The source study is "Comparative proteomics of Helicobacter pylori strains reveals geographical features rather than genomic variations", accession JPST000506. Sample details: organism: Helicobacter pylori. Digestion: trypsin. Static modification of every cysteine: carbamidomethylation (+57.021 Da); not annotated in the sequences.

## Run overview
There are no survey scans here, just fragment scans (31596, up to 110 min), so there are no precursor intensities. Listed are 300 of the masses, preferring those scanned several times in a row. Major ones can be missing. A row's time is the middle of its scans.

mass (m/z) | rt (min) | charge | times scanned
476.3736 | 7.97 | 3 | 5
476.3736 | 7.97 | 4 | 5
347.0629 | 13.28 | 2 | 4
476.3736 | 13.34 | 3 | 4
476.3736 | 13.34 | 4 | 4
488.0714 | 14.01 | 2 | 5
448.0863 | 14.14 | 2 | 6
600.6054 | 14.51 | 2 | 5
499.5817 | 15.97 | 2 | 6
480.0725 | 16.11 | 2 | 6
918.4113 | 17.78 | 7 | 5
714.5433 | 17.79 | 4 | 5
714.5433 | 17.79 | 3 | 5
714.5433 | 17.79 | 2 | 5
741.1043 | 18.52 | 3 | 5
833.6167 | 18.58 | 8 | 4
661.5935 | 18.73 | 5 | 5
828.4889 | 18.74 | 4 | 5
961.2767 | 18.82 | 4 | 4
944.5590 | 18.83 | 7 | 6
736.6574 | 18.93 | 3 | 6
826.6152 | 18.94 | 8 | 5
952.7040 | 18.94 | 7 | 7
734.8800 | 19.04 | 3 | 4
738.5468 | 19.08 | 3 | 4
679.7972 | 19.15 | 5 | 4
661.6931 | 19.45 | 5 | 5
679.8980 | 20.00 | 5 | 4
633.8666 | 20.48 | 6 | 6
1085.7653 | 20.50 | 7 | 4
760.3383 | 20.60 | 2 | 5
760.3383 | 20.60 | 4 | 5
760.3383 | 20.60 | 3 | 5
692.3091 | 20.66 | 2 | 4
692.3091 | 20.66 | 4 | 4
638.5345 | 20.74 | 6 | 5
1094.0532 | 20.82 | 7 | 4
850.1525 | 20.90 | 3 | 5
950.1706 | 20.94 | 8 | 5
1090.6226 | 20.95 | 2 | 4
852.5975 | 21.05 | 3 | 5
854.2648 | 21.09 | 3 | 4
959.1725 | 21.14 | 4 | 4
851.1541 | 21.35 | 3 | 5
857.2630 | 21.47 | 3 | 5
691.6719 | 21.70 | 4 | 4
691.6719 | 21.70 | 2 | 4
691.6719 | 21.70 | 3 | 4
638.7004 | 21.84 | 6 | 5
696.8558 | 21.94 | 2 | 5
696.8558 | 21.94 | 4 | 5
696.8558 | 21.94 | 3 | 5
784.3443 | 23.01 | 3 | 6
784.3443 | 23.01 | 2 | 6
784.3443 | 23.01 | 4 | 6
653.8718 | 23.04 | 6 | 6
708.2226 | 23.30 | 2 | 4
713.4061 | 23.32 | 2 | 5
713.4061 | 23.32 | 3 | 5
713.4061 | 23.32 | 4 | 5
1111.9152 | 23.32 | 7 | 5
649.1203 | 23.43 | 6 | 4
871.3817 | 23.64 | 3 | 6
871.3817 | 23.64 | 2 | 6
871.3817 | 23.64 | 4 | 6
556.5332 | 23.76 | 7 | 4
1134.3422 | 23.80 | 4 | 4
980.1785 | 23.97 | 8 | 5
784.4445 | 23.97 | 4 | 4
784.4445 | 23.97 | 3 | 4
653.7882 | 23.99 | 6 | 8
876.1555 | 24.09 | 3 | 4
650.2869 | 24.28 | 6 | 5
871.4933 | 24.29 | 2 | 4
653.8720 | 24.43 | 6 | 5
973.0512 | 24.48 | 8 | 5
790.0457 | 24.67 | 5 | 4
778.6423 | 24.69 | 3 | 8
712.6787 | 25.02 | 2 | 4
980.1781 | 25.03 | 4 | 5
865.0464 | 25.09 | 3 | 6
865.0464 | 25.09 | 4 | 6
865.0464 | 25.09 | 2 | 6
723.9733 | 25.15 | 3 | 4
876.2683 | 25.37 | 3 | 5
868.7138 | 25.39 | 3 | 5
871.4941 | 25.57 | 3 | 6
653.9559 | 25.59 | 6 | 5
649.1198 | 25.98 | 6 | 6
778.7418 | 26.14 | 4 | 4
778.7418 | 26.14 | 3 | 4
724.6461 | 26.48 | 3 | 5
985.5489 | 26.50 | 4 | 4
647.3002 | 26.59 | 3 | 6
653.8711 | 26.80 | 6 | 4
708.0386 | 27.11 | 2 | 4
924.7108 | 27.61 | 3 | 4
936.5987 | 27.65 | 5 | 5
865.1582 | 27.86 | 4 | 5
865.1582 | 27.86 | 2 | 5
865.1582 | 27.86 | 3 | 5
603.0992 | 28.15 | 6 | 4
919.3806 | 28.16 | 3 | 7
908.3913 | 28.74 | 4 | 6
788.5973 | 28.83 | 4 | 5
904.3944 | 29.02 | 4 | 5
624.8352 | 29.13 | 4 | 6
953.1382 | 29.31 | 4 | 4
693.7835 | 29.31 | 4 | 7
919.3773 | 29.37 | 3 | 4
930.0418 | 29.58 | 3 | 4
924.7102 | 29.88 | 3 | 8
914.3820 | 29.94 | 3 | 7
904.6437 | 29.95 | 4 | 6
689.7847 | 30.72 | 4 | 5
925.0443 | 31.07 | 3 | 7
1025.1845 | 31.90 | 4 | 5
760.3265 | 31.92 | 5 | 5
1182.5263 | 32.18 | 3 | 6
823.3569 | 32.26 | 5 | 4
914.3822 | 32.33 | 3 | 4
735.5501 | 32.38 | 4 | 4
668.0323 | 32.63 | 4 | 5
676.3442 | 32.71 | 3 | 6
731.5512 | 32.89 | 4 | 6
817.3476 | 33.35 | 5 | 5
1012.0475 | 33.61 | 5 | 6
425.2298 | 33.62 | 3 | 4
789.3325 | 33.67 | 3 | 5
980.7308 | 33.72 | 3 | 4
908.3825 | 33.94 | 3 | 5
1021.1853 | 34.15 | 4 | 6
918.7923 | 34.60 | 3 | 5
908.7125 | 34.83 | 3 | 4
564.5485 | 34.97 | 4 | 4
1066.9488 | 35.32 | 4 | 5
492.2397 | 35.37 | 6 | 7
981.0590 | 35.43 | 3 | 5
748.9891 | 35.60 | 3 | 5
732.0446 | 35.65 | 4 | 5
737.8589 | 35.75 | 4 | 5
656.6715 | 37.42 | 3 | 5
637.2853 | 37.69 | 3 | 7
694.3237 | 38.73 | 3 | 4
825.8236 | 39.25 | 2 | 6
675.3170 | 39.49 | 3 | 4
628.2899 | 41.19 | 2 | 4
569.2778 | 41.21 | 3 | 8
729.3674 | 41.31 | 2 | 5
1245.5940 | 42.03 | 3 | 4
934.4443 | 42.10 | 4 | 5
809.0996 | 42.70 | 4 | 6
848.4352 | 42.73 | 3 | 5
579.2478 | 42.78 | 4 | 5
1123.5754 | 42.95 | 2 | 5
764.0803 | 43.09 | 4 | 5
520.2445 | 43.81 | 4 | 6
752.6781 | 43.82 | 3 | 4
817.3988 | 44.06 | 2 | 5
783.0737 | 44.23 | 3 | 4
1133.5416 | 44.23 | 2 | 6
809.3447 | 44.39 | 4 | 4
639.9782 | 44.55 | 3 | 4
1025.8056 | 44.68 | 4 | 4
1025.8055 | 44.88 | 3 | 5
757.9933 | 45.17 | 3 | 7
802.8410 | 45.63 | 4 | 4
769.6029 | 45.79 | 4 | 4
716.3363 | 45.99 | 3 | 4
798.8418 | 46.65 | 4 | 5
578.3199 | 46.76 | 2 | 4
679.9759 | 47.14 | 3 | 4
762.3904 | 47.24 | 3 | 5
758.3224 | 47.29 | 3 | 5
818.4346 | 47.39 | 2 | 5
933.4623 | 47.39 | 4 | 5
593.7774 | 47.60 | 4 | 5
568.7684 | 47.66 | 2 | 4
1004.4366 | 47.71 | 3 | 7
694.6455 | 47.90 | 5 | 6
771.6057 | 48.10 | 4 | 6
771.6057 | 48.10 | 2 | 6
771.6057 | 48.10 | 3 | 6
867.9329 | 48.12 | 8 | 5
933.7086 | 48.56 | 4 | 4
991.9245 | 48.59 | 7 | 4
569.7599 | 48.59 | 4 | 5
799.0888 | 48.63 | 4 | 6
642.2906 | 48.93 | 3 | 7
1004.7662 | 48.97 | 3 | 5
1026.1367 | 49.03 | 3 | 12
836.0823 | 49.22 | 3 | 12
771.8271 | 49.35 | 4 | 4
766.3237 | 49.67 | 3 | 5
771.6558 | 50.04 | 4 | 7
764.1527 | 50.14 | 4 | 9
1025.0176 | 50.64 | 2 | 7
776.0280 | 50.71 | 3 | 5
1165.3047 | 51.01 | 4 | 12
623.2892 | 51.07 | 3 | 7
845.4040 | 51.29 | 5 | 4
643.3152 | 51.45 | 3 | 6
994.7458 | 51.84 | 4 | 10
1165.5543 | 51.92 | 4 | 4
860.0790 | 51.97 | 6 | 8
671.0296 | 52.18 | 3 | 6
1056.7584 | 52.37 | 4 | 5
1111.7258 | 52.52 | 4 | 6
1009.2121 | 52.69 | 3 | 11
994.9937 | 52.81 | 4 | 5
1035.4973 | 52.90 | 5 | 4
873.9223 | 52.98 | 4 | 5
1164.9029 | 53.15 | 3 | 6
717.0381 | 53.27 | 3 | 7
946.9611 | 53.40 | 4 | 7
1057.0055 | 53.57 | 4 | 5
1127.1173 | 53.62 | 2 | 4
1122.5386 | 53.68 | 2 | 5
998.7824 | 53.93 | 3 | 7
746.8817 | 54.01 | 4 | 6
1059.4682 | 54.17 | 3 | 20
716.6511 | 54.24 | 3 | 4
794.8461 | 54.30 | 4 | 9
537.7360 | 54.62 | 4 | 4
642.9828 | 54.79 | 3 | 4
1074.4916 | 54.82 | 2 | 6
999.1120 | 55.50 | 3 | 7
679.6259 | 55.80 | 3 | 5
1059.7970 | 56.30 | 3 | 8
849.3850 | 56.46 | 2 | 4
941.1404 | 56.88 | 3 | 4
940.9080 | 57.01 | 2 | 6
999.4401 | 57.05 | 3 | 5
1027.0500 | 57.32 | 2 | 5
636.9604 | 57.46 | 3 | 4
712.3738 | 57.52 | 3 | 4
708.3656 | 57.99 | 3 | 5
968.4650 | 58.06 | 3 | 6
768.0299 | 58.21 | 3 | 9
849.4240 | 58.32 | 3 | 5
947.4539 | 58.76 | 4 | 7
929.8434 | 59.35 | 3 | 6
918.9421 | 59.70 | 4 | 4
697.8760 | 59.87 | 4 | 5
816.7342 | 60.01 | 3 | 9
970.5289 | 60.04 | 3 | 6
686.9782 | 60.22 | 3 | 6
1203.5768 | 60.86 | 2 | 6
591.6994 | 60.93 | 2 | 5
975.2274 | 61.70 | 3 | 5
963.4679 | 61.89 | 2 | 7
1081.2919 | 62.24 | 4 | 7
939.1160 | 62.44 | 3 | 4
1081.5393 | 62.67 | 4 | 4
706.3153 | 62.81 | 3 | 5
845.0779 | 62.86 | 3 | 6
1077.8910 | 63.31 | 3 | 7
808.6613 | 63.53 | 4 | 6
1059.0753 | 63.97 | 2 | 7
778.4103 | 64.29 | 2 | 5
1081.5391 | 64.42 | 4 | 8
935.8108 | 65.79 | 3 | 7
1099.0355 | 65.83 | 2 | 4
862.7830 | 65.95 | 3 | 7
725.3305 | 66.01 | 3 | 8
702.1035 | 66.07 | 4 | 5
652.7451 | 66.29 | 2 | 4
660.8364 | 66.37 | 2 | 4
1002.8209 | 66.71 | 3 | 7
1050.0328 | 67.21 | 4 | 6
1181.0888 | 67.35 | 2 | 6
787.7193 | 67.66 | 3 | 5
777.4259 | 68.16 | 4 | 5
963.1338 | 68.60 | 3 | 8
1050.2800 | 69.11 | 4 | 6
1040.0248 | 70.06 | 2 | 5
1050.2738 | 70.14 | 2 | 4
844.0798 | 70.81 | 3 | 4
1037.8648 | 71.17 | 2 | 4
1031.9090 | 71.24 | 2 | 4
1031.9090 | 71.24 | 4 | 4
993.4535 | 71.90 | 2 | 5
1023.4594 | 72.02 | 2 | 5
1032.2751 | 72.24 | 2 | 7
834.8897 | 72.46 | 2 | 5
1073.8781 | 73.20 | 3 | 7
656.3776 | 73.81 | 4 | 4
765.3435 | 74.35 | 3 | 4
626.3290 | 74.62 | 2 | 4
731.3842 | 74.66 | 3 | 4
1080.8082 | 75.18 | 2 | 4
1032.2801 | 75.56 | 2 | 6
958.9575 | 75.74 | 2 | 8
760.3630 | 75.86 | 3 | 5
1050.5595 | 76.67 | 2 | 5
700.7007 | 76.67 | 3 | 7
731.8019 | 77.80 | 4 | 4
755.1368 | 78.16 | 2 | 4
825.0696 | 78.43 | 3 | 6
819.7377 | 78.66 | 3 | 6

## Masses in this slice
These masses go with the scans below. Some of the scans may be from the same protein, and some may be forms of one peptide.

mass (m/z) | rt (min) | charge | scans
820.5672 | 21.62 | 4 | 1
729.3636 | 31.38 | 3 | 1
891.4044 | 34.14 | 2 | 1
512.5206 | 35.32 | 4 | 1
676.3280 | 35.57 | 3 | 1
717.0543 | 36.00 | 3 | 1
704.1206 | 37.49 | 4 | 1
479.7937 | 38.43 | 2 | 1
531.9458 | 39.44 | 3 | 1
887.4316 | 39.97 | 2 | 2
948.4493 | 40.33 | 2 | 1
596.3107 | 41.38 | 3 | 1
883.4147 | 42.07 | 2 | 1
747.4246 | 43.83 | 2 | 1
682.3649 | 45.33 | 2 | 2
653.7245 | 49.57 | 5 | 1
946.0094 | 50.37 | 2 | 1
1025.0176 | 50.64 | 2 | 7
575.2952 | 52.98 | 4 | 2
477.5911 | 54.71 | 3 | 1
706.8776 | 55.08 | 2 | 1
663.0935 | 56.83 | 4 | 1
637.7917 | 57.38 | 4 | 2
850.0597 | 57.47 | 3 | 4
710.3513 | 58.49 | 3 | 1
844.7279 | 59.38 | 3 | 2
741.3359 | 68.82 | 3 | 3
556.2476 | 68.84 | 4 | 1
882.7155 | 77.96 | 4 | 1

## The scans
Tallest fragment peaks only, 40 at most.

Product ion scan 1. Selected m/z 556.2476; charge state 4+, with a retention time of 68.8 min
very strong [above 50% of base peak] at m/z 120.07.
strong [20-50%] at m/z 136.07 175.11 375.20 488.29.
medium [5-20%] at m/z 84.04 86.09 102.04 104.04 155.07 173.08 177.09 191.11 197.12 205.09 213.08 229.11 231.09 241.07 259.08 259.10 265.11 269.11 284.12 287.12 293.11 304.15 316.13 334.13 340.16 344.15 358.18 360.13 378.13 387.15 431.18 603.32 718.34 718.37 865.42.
Ions assigned: 284.12: b3-H2O+, 304.15: y2+, 316.13: int. EGF-H2O, 334.13: int. EGF, 344.15: int. DDL, 358.18: y3-NH3+, 375.20: y3+, 378.13: int. FDD, 431.18: b4+, 488.29: y4+, 603.32: y5+, 718.34: y6+, 865.42: y7+
Sequence: ATEEIYEGFADMFDDLAER, probability 0.90

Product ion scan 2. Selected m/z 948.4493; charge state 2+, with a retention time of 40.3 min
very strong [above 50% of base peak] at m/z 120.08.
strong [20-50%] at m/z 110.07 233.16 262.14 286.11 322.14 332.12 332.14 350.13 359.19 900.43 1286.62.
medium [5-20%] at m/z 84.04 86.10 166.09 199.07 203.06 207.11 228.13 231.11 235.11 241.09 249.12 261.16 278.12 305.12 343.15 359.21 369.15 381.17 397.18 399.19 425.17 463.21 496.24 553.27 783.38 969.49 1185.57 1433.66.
Ions assigned: 84.04: immonium E-H2O, 86.10: immonium L/I, 110.07: immonium H, 203.06: b2+, 207.11: int. SF-CO, 233.16: int. FL-CO, 235.11: int. SF, 261.16: int. FL, 262.14: y2+, 322.14: a3+, 332.12: b3-H2O+, 350.13: b3+, 359.19: y3+, 425.17: int. TEGH, 463.21: b4+, 496.24: y4+, 553.27: y5+, 783.38: y7+, 969.49: y9+, 1185.57: y11+, 1286.62: y12+, 1433.66: y13+
Sequence: DSFLFTSESVTEGHPDK, probability 0.99

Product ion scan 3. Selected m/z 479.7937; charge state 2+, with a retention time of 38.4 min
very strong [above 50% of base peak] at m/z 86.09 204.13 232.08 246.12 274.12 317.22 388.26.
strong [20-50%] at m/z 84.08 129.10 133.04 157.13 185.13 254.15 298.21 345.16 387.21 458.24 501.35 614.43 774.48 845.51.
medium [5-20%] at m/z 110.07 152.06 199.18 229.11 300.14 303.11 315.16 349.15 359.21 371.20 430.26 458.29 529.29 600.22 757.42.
Ions assigned: 84.08: immonium K-NH3, 86.09: immonium L/I, 129.10: y1-H2O+, 133.04: immonium C(cam), 157.13: a2+, 185.13: b2+, 204.13: y2+, 232.08: int. AC, 246.12: int. CL-CO, 274.12: int. CL, 298.21: int. LIA, 317.22: y3+, 345.16: b3+, 387.21: int. CLI, 388.26: y4+, 458.24: b4+, 501.35: y5+, 614.43: y6+, 757.42: y7-NH3+, 774.48: y7+, 845.51: y8+
Sequence: IACLIALGK, probability 0.99

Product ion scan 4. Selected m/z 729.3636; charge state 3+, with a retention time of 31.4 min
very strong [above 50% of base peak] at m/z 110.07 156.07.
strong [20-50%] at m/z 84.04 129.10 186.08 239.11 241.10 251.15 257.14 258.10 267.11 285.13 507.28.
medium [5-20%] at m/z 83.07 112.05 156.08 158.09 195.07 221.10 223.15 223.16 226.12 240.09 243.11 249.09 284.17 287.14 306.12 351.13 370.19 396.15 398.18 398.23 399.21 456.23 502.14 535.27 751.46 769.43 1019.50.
Ions assigned: 84.04: immonium E-H2O, 110.07: immonium H, 156.07: y1+, 158.09: a2+, 186.08: b2+, 243.11: b3+, 284.17: y2+, 398.18: int. M[+15.9949]HL, 398.23: int. LHF, 399.21: y3+, 456.23: y4+, 535.27: int. HLHF, 769.43: y7+
Sequence: NAGQEVM[+15.9949]HLHFHILSGDKH, probability 0.90

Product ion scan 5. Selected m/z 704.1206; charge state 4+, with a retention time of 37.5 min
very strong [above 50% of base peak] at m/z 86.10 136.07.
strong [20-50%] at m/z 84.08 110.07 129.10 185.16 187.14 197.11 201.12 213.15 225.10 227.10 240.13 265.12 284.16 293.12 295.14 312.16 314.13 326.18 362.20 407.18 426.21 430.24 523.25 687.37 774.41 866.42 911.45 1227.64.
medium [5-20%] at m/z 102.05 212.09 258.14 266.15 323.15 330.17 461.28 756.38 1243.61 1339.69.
Ions assigned: 84.08: immonium K-NH3, 86.10: immonium L/I, 102.05: immonium E, 110.07: immonium H, 136.07: immonium Y, 225.10: int. HS, 227.10: int. PE, 258.14: y2-NH3+, 265.12: a2+, 266.15: int. PVS-H2O, 284.16: int. PVS, 293.12: b2+, 326.18: int. PEV, 362.20: y3+, 430.24: int. ISTQ, 461.28: y4+, 687.37: y6+, 756.38: y7-H2O+, 774.41: y7+, 911.45: y8+, 1227.64: y11+, 1243.61: b11-H2O+
Sequence: YENNKPVSIDTIVISTQHSPEVSQK, probability 0.90

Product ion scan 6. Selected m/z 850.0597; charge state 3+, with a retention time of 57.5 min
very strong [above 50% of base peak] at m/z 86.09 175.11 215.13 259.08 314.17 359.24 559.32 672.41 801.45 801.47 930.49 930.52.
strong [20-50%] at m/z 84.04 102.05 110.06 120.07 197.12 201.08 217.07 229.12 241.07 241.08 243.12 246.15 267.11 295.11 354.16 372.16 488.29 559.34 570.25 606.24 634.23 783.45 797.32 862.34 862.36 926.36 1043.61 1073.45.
Ions assigned: 229.12: y2-NH3+, 246.15: y2+, 267.11: a2+, 295.11: b2+, 314.17: int. EIA, 359.24: y3+, 488.29: y4+, 559.32: y5+, 606.24: a5+, 634.23: b5+, 672.41: y6+, 783.45: y7-H2O+, 797.32: b6+, 801.45: y7+, 862.34: b7-CH4SO+, 926.36: b7+, 930.49: y8+, 1043.61: y9+
Sequence: M[+15.9949]FDSHYEFSSEELEEIAEIAR, probability 0.98

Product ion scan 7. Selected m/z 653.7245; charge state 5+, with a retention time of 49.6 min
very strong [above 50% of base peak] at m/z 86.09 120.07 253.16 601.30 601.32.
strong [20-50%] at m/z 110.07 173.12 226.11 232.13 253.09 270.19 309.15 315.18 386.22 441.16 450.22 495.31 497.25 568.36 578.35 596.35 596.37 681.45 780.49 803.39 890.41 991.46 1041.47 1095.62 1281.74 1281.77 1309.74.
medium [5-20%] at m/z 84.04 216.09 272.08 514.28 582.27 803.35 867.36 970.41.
Ions assigned: 253.16: b2-NH3+, 270.19: b2+, 315.18: y3-CH4SO+, 386.22: y4-CH4SO+, 441.16: int. HDMG, 450.22: y4+, 495.31: b4+, 514.28: y5-CH4SO+, 568.36: a5+, 578.35: b5-H2O+, 596.35: b5+, 601.30: y6-CH4SO+, 780.49: b7+, 867.36: y8+, 890.41: y25+++, 991.46: y10-CH4SO+, 1095.62: b10+, 1281.74: a12+, 1309.74: b12+
Sequence: IRPQTIAAEDTLHDMGIFSITSSDSQAM[+15.9949]GR, probability 0.90

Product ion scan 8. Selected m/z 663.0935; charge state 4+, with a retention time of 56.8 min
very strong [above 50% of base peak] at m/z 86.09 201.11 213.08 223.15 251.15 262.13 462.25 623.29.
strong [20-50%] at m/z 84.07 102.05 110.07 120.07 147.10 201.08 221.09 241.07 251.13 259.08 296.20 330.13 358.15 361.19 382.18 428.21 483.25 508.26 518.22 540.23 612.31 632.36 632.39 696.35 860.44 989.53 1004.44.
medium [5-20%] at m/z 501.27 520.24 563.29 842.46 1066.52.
Ions assigned: 251.15: b2+, 262.13: y2+, 330.13: int. AEE, 361.19: b3-H2O+, 462.25: y4+, 508.26: b4+, 623.29: b5+, 632.36: y6+, 696.35: b12++, 842.46: y8-H2O+, 860.44: y8+, 989.53: y9+
Sequence: HIQEN[+0.9840]GKEPDLEVVAEEVGLSLDK, probability 0.85

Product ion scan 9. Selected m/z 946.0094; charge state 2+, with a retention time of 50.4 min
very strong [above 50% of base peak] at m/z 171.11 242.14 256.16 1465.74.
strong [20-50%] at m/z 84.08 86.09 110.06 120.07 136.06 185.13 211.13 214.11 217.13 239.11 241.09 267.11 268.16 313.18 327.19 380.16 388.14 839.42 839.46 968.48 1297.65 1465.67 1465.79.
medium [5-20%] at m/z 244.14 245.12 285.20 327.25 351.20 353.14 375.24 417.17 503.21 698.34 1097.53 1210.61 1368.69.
Ions assigned: 242.14: b3+, 256.16: int. ALA, 375.24: y3+, 839.42: y7+, 968.48: y8+, 1097.53: y9+, 1210.61: y10+, 1297.65: y11+, 1368.69: y12+, 1465.74: y13+
Sequence: AVALAPASLEEAYTETVR, probability 0.99

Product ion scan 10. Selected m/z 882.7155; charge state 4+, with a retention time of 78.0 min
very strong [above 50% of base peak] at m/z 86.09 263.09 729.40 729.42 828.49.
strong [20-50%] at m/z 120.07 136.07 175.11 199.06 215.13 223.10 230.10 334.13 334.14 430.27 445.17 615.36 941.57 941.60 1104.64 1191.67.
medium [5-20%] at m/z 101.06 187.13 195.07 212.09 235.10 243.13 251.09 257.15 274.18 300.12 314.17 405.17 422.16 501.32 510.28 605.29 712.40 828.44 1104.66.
Ions assigned: 187.13: y3++, 235.10: a2+, 243.13: int. IE, 263.09: b2+, 274.18: y2+, 314.17: int. IEA, 334.14: b3+, 405.17: b4+, 430.27: y4+, 501.32: y5+, 615.36: y6+, 712.40: y7-NH3+, 729.40: y7+, 828.49: y8+, 941.57: y9+, 1104.64: y10+, 1191.67: y11+
Sequence: FDAASESGFIEAIQTIVQSDGGLSYLVNNAGVVR, probability 0.90

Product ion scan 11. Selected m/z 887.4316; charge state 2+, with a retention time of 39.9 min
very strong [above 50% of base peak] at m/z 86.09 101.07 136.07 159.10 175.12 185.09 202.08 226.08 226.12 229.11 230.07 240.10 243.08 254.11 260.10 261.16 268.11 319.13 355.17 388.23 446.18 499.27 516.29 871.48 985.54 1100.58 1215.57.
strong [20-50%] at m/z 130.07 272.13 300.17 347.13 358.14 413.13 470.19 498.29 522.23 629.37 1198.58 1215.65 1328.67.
Ions assigned: 86.09: immonium L/I, 175.12: y1+, 260.10: b2+, 272.13: y2-NH3+, 388.23: y3+, 446.18: b3+, 499.27: y4-NH3+, 516.29: y4+, 629.37: y5+, 871.48: y7+, 985.54: y8+, 1100.58: y9+, 1198.58: y10-NH3+, 1215.57: y10+, 1328.67: y11+
Sequence: VCWLDDNNQIQVNR, probability 0.99

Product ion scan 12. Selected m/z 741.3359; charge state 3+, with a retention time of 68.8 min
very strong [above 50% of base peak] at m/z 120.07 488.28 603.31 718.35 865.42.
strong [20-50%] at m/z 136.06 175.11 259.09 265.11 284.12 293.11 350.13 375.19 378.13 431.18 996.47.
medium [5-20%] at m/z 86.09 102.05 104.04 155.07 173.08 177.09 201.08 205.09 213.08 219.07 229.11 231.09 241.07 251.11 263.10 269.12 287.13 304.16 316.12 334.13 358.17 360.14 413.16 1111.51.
Same neutral mass as scan 1, at another charge and at about the same time. The peaks in common include scan 1's b4+, y2+, y3+, y4+, y5+, y6+ and y7+.
Ions assigned: 284.12: b3-H2O+, 287.13: y2-NH3+, 304.16: y2+, 350.13: int. YEG, 358.17: y3-NH3+, 360.14: int. TEE, 375.19: y3+, 413.16: b4-H2O+, 431.18: b4+, 488.28: y4+, 603.31: y5+, 718.35: y6+, 865.42: y7+, 996.47: y8+, 1111.51: b10+
Sequence: ATEEIYEGFADMFDDLAER, probability 0.99

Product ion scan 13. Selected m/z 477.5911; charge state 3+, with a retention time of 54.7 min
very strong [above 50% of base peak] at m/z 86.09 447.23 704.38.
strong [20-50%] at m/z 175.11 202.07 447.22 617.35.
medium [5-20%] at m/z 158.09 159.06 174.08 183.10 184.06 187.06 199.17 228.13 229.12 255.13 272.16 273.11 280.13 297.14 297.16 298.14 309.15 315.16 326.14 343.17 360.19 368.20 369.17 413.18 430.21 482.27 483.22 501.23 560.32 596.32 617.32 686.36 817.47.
Ions assigned: 229.12: y2-NH3+, 272.16: a3+, 297.16: int. LNS-H2O, 315.16: int. LNS, 343.17: y3-NH3+, 360.19: y3+, 430.21: y4-NH3+, 447.23: y4+, 483.22: b5-H2O+, 501.23: b5+, 560.32: y5+, 596.32: b6-H2O+, 617.35: y6+, 686.36: y7-H2O+, 704.38: y7+, 817.47: y8+
Sequence: DALNSLISGISNAR, probability 0.99

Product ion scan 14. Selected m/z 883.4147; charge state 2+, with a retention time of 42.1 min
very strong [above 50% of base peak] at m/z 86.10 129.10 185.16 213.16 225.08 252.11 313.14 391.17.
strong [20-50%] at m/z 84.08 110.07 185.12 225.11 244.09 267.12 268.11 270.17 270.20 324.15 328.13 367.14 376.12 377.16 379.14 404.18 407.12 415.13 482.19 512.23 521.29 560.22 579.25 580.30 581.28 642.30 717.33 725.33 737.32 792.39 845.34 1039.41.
Ions assigned: 84.08: immonium K-NH3, 86.10: immonium L/I, 185.16: a2+, 213.16: b2+, 270.17: b3+, 376.12: int. MED, 391.17: y3+, 579.25: y5+, 1039.41: y9+
Sequence: LVGVLNMEDESGMDEK, probability 0.90

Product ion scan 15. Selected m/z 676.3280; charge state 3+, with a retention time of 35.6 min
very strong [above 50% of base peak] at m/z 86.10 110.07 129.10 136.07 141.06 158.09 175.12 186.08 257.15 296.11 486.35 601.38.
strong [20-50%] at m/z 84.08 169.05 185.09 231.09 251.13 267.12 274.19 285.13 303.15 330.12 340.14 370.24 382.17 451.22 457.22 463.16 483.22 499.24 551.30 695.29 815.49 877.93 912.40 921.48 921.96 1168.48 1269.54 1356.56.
Ions assigned: 86.10: immonium L/I, 158.09: a2+, 175.12: y1+, 257.15: y2-NH3+, 274.19: y2+, 370.24: y3-NH3+, 457.22: b5-H2O+, 486.35: y4+, 601.38: y5+, 815.49: y7+, 877.93: y14++, 912.40: y15-H2O++, 921.48: y15++
Sequence: NASTTECYREVDDVLVR, probability 0.90

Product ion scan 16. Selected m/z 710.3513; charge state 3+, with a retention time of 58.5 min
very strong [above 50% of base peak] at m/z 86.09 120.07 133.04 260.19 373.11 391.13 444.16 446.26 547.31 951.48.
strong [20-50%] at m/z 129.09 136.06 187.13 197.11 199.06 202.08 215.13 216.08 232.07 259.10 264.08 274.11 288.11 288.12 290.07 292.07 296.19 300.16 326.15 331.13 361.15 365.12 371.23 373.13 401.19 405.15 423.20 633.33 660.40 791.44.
Ions assigned: 259.10: int. SNG, 260.19: y2+, 288.12: int. TGE, 300.16: int. GEL, 331.13: b3+, 371.23: y3-H2O+, 391.13: int. CET, 446.26: y4+, 547.31: y5+, 660.40: y6+, 791.44: y7+, 951.48: y8+
Sequence: VACETLVSNGFCMITGELK, probability 0.90

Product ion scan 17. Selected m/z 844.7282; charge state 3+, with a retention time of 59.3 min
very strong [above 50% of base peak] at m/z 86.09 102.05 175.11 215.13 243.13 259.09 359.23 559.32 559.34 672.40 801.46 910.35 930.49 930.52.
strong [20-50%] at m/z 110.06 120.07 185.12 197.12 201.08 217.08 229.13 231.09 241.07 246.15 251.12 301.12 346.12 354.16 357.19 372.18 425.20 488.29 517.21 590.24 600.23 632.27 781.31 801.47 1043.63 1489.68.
Relative to scan 6, this peptide measures about 15.99 Da lighter. The peaks in common include that scan's y3+, y4+, y5+, y7+ and y8+.
Ions assigned: 175.11: y1+, 229.13: y2-NH3+, 251.12: a2+, 346.12: int. SEE, 359.23: y3+, 372.18: int. EEL, 488.29: y4+, 517.21: int. SHYE, 559.32: y5+, 600.23: b5-H2O+, 672.40: y6+, 781.31: b6+, 801.46: y7+, 910.35: b7+, 930.49: y8+
Sequence: MFDSHYEFSSEELEEIAEIAR, probability 0.90

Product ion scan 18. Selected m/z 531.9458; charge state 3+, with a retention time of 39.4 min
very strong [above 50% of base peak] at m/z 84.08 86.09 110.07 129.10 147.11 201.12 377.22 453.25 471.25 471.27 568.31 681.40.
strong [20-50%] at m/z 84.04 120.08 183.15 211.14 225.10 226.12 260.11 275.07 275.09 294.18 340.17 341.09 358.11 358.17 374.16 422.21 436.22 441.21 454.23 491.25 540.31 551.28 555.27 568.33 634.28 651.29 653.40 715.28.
Ions assigned: 84.08: immonium K-NH3, 86.09: immonium L/I, 129.10: y1-H2O+, 147.11: y1+, 294.18: y2+, 340.17: b3-H2O+, 358.17: b3+, 377.22: y3-CH4SO+, 441.21: y3+, 453.25: b4-H2O+, 454.23: b4-NH3+, 471.25: b4+, 491.25: y4-CH4SO+, 540.31: a5+, 551.28: b5-NH3+, 555.27: y4+, 568.31: b5+, 651.29: y5-CH4SO+, 653.40: a6+, 681.40: b6+, 715.28: y5+
Sequence: DNKLPIVVCNM[+15.9949]FK, probability 0.99

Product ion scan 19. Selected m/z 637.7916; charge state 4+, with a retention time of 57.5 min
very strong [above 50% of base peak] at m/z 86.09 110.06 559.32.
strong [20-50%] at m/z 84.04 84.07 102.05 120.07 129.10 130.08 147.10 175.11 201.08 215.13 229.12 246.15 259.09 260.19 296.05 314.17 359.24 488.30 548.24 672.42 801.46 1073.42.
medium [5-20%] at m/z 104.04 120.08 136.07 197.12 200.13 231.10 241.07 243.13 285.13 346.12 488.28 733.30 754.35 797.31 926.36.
The same neutral mass as scan 6, in a different charge state and at about the same time. Recurring here: scan 6's b6+, b7+, y2+, y3+, y4+, y5+, y6+ and y7+.
Ions assigned: 120.08: immonium F, 229.12: y2-NH3+, 246.15: y2+, 346.12: int. SEE, 359.24: y3+, 488.28: y4+, 559.32: y5+, 672.42: y6+, 733.30: b6-CH4SO+, 797.31: b6+, 801.46: y7+, 926.36: b7+, 1073.42: b8+
Sequence: M[+15.9949]FDSHYEFSSEELEEIAEIAR, probability 0.90

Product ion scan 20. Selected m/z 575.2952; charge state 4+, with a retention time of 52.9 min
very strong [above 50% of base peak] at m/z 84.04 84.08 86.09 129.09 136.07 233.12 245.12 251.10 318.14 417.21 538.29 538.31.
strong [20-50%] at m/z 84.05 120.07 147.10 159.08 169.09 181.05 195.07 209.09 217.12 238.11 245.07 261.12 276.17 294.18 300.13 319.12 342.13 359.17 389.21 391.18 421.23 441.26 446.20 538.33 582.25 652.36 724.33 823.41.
Ions assigned: 84.05: immonium E-H2O, 251.10: a2+, 276.17: y2-H2O+, 294.18: y2+, 441.26: y3+, 538.29: y4+, 652.36: y5+, 724.33: b6+, 823.41: b7+
Sequence: DYKPYGVAQDEPAVLNPFFK, probability 0.90

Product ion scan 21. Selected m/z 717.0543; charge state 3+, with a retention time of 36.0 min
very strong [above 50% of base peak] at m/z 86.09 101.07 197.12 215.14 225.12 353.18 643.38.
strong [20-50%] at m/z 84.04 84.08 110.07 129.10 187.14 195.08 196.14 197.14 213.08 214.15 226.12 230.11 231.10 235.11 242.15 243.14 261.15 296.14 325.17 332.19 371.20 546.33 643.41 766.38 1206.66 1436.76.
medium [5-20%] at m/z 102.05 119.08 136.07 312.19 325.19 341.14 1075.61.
Ions assigned: 84.08: immonium K-NH3, 86.09: immonium L/I, 102.05: a1+, 110.07: immonium H, 129.10: y1-H2O+, 215.14: a2+, 225.12: b2-H2O+, 231.10: int. TE, 242.15: int. LQ, 243.14: b2+, 261.15: y2+, 312.19: int. PTL, 332.19: y3+, 353.18: b3-H2O+, 371.20: b3+, 546.33: y5+, 643.38: y6+, 1206.66: y11+, 1436.76: y13+
Sequence: ELQITQTELQNAHPTLANK, probability 0.90

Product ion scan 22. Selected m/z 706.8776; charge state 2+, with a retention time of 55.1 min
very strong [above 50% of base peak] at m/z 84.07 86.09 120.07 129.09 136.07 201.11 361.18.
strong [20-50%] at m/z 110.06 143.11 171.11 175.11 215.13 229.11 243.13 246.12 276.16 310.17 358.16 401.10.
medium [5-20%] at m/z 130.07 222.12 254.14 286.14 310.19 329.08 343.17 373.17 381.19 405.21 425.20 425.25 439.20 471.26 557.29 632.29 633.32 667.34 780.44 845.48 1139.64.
Ions assigned: 201.11: a2+, 229.11: b2+, 310.17: y2+, 358.16: b3-H2O+, 425.20: y3+, 633.32: b5+, 667.34: y5+, 780.44: y6+
Sequence: DIFKEILEDYK, probability 0.90

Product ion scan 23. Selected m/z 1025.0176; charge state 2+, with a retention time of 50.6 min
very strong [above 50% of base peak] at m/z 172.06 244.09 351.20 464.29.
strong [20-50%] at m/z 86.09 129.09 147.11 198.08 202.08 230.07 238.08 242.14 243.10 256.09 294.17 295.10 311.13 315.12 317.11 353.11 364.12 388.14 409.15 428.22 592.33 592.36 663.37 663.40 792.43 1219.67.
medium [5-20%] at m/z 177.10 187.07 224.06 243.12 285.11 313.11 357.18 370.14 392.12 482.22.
Ions assigned: 147.11: y1+, 243.10: b3+, 294.17: y2+, 313.11: b4-NH3+, 315.12: int. ADQ, 317.11: int. SND, 351.20: y3+, 357.18: int. DQI, 388.14: int. ASND, 428.22: int. LADQ, 464.29: y4+, 592.33: y6+, 663.37: y7+, 792.43: y8+, 1219.67: y12+
Sequence: GNASNDASLADQIEAGAIGFK, probability 0.90

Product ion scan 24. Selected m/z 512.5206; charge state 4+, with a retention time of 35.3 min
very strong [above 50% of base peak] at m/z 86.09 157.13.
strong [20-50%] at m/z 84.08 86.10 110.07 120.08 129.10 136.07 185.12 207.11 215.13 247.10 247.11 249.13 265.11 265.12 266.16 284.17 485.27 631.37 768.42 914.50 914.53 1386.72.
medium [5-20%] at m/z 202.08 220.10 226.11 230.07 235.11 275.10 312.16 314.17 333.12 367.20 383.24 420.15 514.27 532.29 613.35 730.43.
Ions assigned: 84.08: immonium K-NH3, 86.09: immonium L/I, 110.07: immonium H, 120.08: immonium F, 136.07: immonium Y, 157.13: a2+, 185.12: b2+, 266.16: y2-H2O+, 284.17: y2+, 314.17: b3+, 383.24: y3+, 613.35: y5-H2O+, 631.37: y5+, 730.43: y6+, 914.50: y8+, 1386.72: y12+
Sequence: AIEYAIDNDKPSVTFVHK, probability 0.90

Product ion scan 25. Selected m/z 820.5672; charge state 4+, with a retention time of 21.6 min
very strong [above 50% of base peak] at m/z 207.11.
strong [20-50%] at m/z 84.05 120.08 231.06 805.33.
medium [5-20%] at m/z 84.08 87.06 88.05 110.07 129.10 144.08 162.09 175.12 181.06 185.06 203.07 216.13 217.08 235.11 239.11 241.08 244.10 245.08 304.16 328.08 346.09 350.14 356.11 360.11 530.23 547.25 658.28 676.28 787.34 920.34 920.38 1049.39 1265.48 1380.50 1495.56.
Ions assigned: 84.05: immonium E-H2O, 84.08: immonium K-NH3, 87.06: immonium N, 120.08: immonium F, 175.12: y1+, 185.06: int. SD-H2O, 203.07: int. SD, 207.11: a2+, 216.13: int. SK, 217.08: int. SE, 231.06: int. DD, 235.11: b2+, 244.10: int. EN, 245.08: int. DE, 304.16: y2+, 346.09: int. DDD, 350.14: b3+, 360.11: int. DDE, 530.23: y4-NH3+, 547.25: y4+, 658.28: y5-H2O+, 676.28: y5+, 787.34: y6-H2O+, 805.33: y6+, 920.38: y7+, 1049.39: y8+, 1265.48: y10+, 1380.50: y11+, 1495.56: y12+
Sequence: SFDDDDENSVSDSKKDDDSEEDEENEER, probability 0.90

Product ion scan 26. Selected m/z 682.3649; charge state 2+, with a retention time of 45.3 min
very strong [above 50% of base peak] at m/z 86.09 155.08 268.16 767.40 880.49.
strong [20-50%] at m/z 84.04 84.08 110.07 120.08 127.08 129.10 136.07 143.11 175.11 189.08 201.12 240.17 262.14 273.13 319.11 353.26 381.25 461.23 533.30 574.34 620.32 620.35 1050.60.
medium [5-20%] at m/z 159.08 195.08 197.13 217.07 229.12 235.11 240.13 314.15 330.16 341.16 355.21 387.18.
Ions assigned: 189.08: a2+, 262.14: y2+, 314.15: b3+, 533.30: y5+, 574.34: y11++, 620.32: y6+, 767.40: y7+, 880.49: y8+, 1050.60: y10+
Sequence: SEPGLLFSTGLDK, probability 0.99

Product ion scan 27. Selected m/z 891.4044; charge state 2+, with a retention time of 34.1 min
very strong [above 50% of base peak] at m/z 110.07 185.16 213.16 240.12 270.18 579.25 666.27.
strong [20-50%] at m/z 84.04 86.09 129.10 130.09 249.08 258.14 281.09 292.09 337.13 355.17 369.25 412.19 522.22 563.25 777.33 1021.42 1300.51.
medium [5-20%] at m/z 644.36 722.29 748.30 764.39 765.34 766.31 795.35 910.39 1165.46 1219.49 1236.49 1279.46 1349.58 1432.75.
Compared with scan 14, the neutral mass is about 15.98 Da heavier. Recurring here: scan 14's b2+, b3+ and y5+.
Ions assigned: 84.04: immonium E-H2O, 129.10: y1-H2O+, 130.09: y1-NH3+, 185.16: a2+, 213.16: b2+, 258.14: y2-H2O+, 270.18: b3+, 369.25: b4+, 522.22: y4+, 579.25: y5+, 666.27: y6+, 748.30: y13-NH3++, 777.33: y7-H2O+, 795.35: y7+, 910.39: y8+, 1021.42: y9-H2O+, 1236.49: y11-CH4SO+, 1300.51: y11+
Sequence: LVGVLNM[+15.9949]EDESGMDEK, probability 0.99

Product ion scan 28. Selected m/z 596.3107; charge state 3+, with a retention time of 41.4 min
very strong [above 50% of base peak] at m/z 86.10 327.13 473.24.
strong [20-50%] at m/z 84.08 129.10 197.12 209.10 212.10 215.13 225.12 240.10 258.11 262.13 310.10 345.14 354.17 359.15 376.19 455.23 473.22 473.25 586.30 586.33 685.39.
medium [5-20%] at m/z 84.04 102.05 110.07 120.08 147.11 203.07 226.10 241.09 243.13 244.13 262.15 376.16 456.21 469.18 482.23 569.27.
Ions assigned: 84.08: immonium K-NH3, 86.10: immonium L/I, 102.05: a1+, 147.11: y1+, 203.07: int. SD, 212.10: int. PN, 215.13: a2+, 225.12: b2-H2O+, 240.10: int. EQ-H2O, 243.13: b2+, 244.13: y2-H2O+, 258.11: int. EQ, 262.13: y2+, 327.13: int. PND, 345.14: int. EQS, 354.17: b3-H2O+, 359.15: y3-NH3+, 376.19: y3+, 455.23: y4-H2O+, 456.21: y4-NH3+, 473.24: y4+, 482.23: b4-H2O+, 569.27: b5-H2O+, 586.33: y5+, 685.39: y6+
Sequence: ELEQSSDSILVIPNDK, probability 0.90

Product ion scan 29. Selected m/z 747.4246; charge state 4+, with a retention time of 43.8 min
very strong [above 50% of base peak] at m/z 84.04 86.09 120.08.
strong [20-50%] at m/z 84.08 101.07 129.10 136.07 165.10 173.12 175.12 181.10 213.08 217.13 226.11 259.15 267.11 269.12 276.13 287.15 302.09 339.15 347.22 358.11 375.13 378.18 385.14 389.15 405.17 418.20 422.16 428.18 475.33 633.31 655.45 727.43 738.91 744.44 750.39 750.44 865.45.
Ions assigned: none made
Sequence: not identified

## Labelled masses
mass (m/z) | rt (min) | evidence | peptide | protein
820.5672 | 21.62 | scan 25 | SFDDDDENSVSDSKKDDDSEEDEENEER | a variant or close relative of rpoD
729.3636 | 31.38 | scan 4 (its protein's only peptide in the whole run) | NAGQEVM[+15.9949]HLHFHILSGDKH | HP_0404 (rests on one peptide)
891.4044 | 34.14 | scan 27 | LVGVLNM[+15.9949]EDESGMDEK | ppa
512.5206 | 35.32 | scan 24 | AIEYAIDNDKPSVTFVHK | icd
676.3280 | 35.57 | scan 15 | NASTTECYREVDDVLVR | ftsZ
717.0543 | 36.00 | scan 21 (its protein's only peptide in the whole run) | ELQITQTELQNAHPTLANK | a variant or close relative of tenA (rests on one peptide)
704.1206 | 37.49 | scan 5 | YENNKPVSIDTIVISTQHSPEVSQK | metK
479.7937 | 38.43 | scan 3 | IACLIALGK | NAD(P)H-dependent oxidoreductase (A0AAE7P5J0)
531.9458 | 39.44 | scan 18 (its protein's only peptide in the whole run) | DNKLPIVVCNM[+15.9949]FK | pyrH (rests on one peptide)
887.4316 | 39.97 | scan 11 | VCWLDDNNQIQVNR | gdhA
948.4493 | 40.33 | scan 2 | DSFLFTSESVTEGHPDK | metK
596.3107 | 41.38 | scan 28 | ELEQSSDSILVIPNDK | ftsZ
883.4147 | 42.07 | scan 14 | LVGVLNMEDESGMDEK | ppa
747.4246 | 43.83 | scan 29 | no label | -
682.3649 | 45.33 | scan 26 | SEPGLLFSTGLDK | hpaA
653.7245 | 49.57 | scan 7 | IRPQTIAAEDTLHDMGIFSITSSDSQAM[+15.9949]GR | ureB
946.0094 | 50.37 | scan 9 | AVALAPASLEEAYTETVR | 2-oxoglutarate synthase subunit alpha (A0A7K1P0Y5)
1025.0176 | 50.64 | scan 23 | GNASNDASLADQIEAGAIGFK | ureB
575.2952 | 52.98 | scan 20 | DYKPYGVAQDEPAVLNPFFK | 2-oxoglutarate synthase subunit alpha (A0A7K1P0Y5)
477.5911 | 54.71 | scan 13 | DALNSLISGISNAR | phospholipase D (A0ABD7CC67)
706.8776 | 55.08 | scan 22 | DIFKEILEDYK | dps
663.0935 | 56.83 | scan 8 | HIQEN[+0.9840]GKEPDLEVVAEEVGLSLDK | rpoD
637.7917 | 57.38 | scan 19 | M[+15.9949]FDSHYEFSSEELEEIAEIAR | NAD(P)H-dependent oxidoreductase (A0AAE7P5J0)
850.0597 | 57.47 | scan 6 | M[+15.9949]FDSHYEFSSEELEEIAEIAR | NAD(P)H-dependent oxidoreductase (A0AAE7P5J0)
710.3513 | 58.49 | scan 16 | VACETLVSNGFCMITGELK | metK
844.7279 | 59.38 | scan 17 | MFDSHYEFSSEELEEIAEIAR | NAD(P)H-dependent oxidoreductase (A0AAE7P5J0)
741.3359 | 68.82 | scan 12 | ATEEIYEGFADMFDDLAER | a variant or close relative of dps
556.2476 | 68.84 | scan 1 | ATEEIYEGFADMFDDLAER | a variant or close relative of dps
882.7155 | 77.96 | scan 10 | FDAASESGFIEAIQTIVQSDGGLSYLVNNAGVVR | a variant or close relative of fabG

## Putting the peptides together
- Scans 1, 12 and 22: 2 peptides of DNA protection during starvation protein (dps, P43313) or of its close relatives.
- Scans 2, 5 and 16: 3 peptides of S-adenosylmethionine synthase (metK, P56460). These scans cover residues 3-19, 41-59 and 173-197 of its 385 residues.
- Scans 3, 6, 17 and 19: 2 peptides of NAD(P)H-dependent oxidoreductase (HG562_04815, A0AAE7P5J0). These scans cover residues 21-41 and 182-190 of its 210 residues.
- Scans 7 and 23: 2 peptides of Urease subunit beta (ureB, P69996). These scans cover residues 199-219 and 339-368 of its 569 residues.
- Scans 8 and 25: 2 peptides of RNA polymerase sigma factor RpoD (rpoD, P55993) or of its close relatives.
- Scans 9 and 20: 2 peptides of 2-oxoglutarate synthase subunit alpha (F7218_05775, A0A7K1P0Y5). These scans cover residues 135-152 and 203-222 of its 375 residues.
- Scans 15 and 28: 2 peptides of Cell division protein FtsZ (ftsZ, A0A1Q2RL55). These scans cover residues 170-185 and 193-209 of its 385 residues.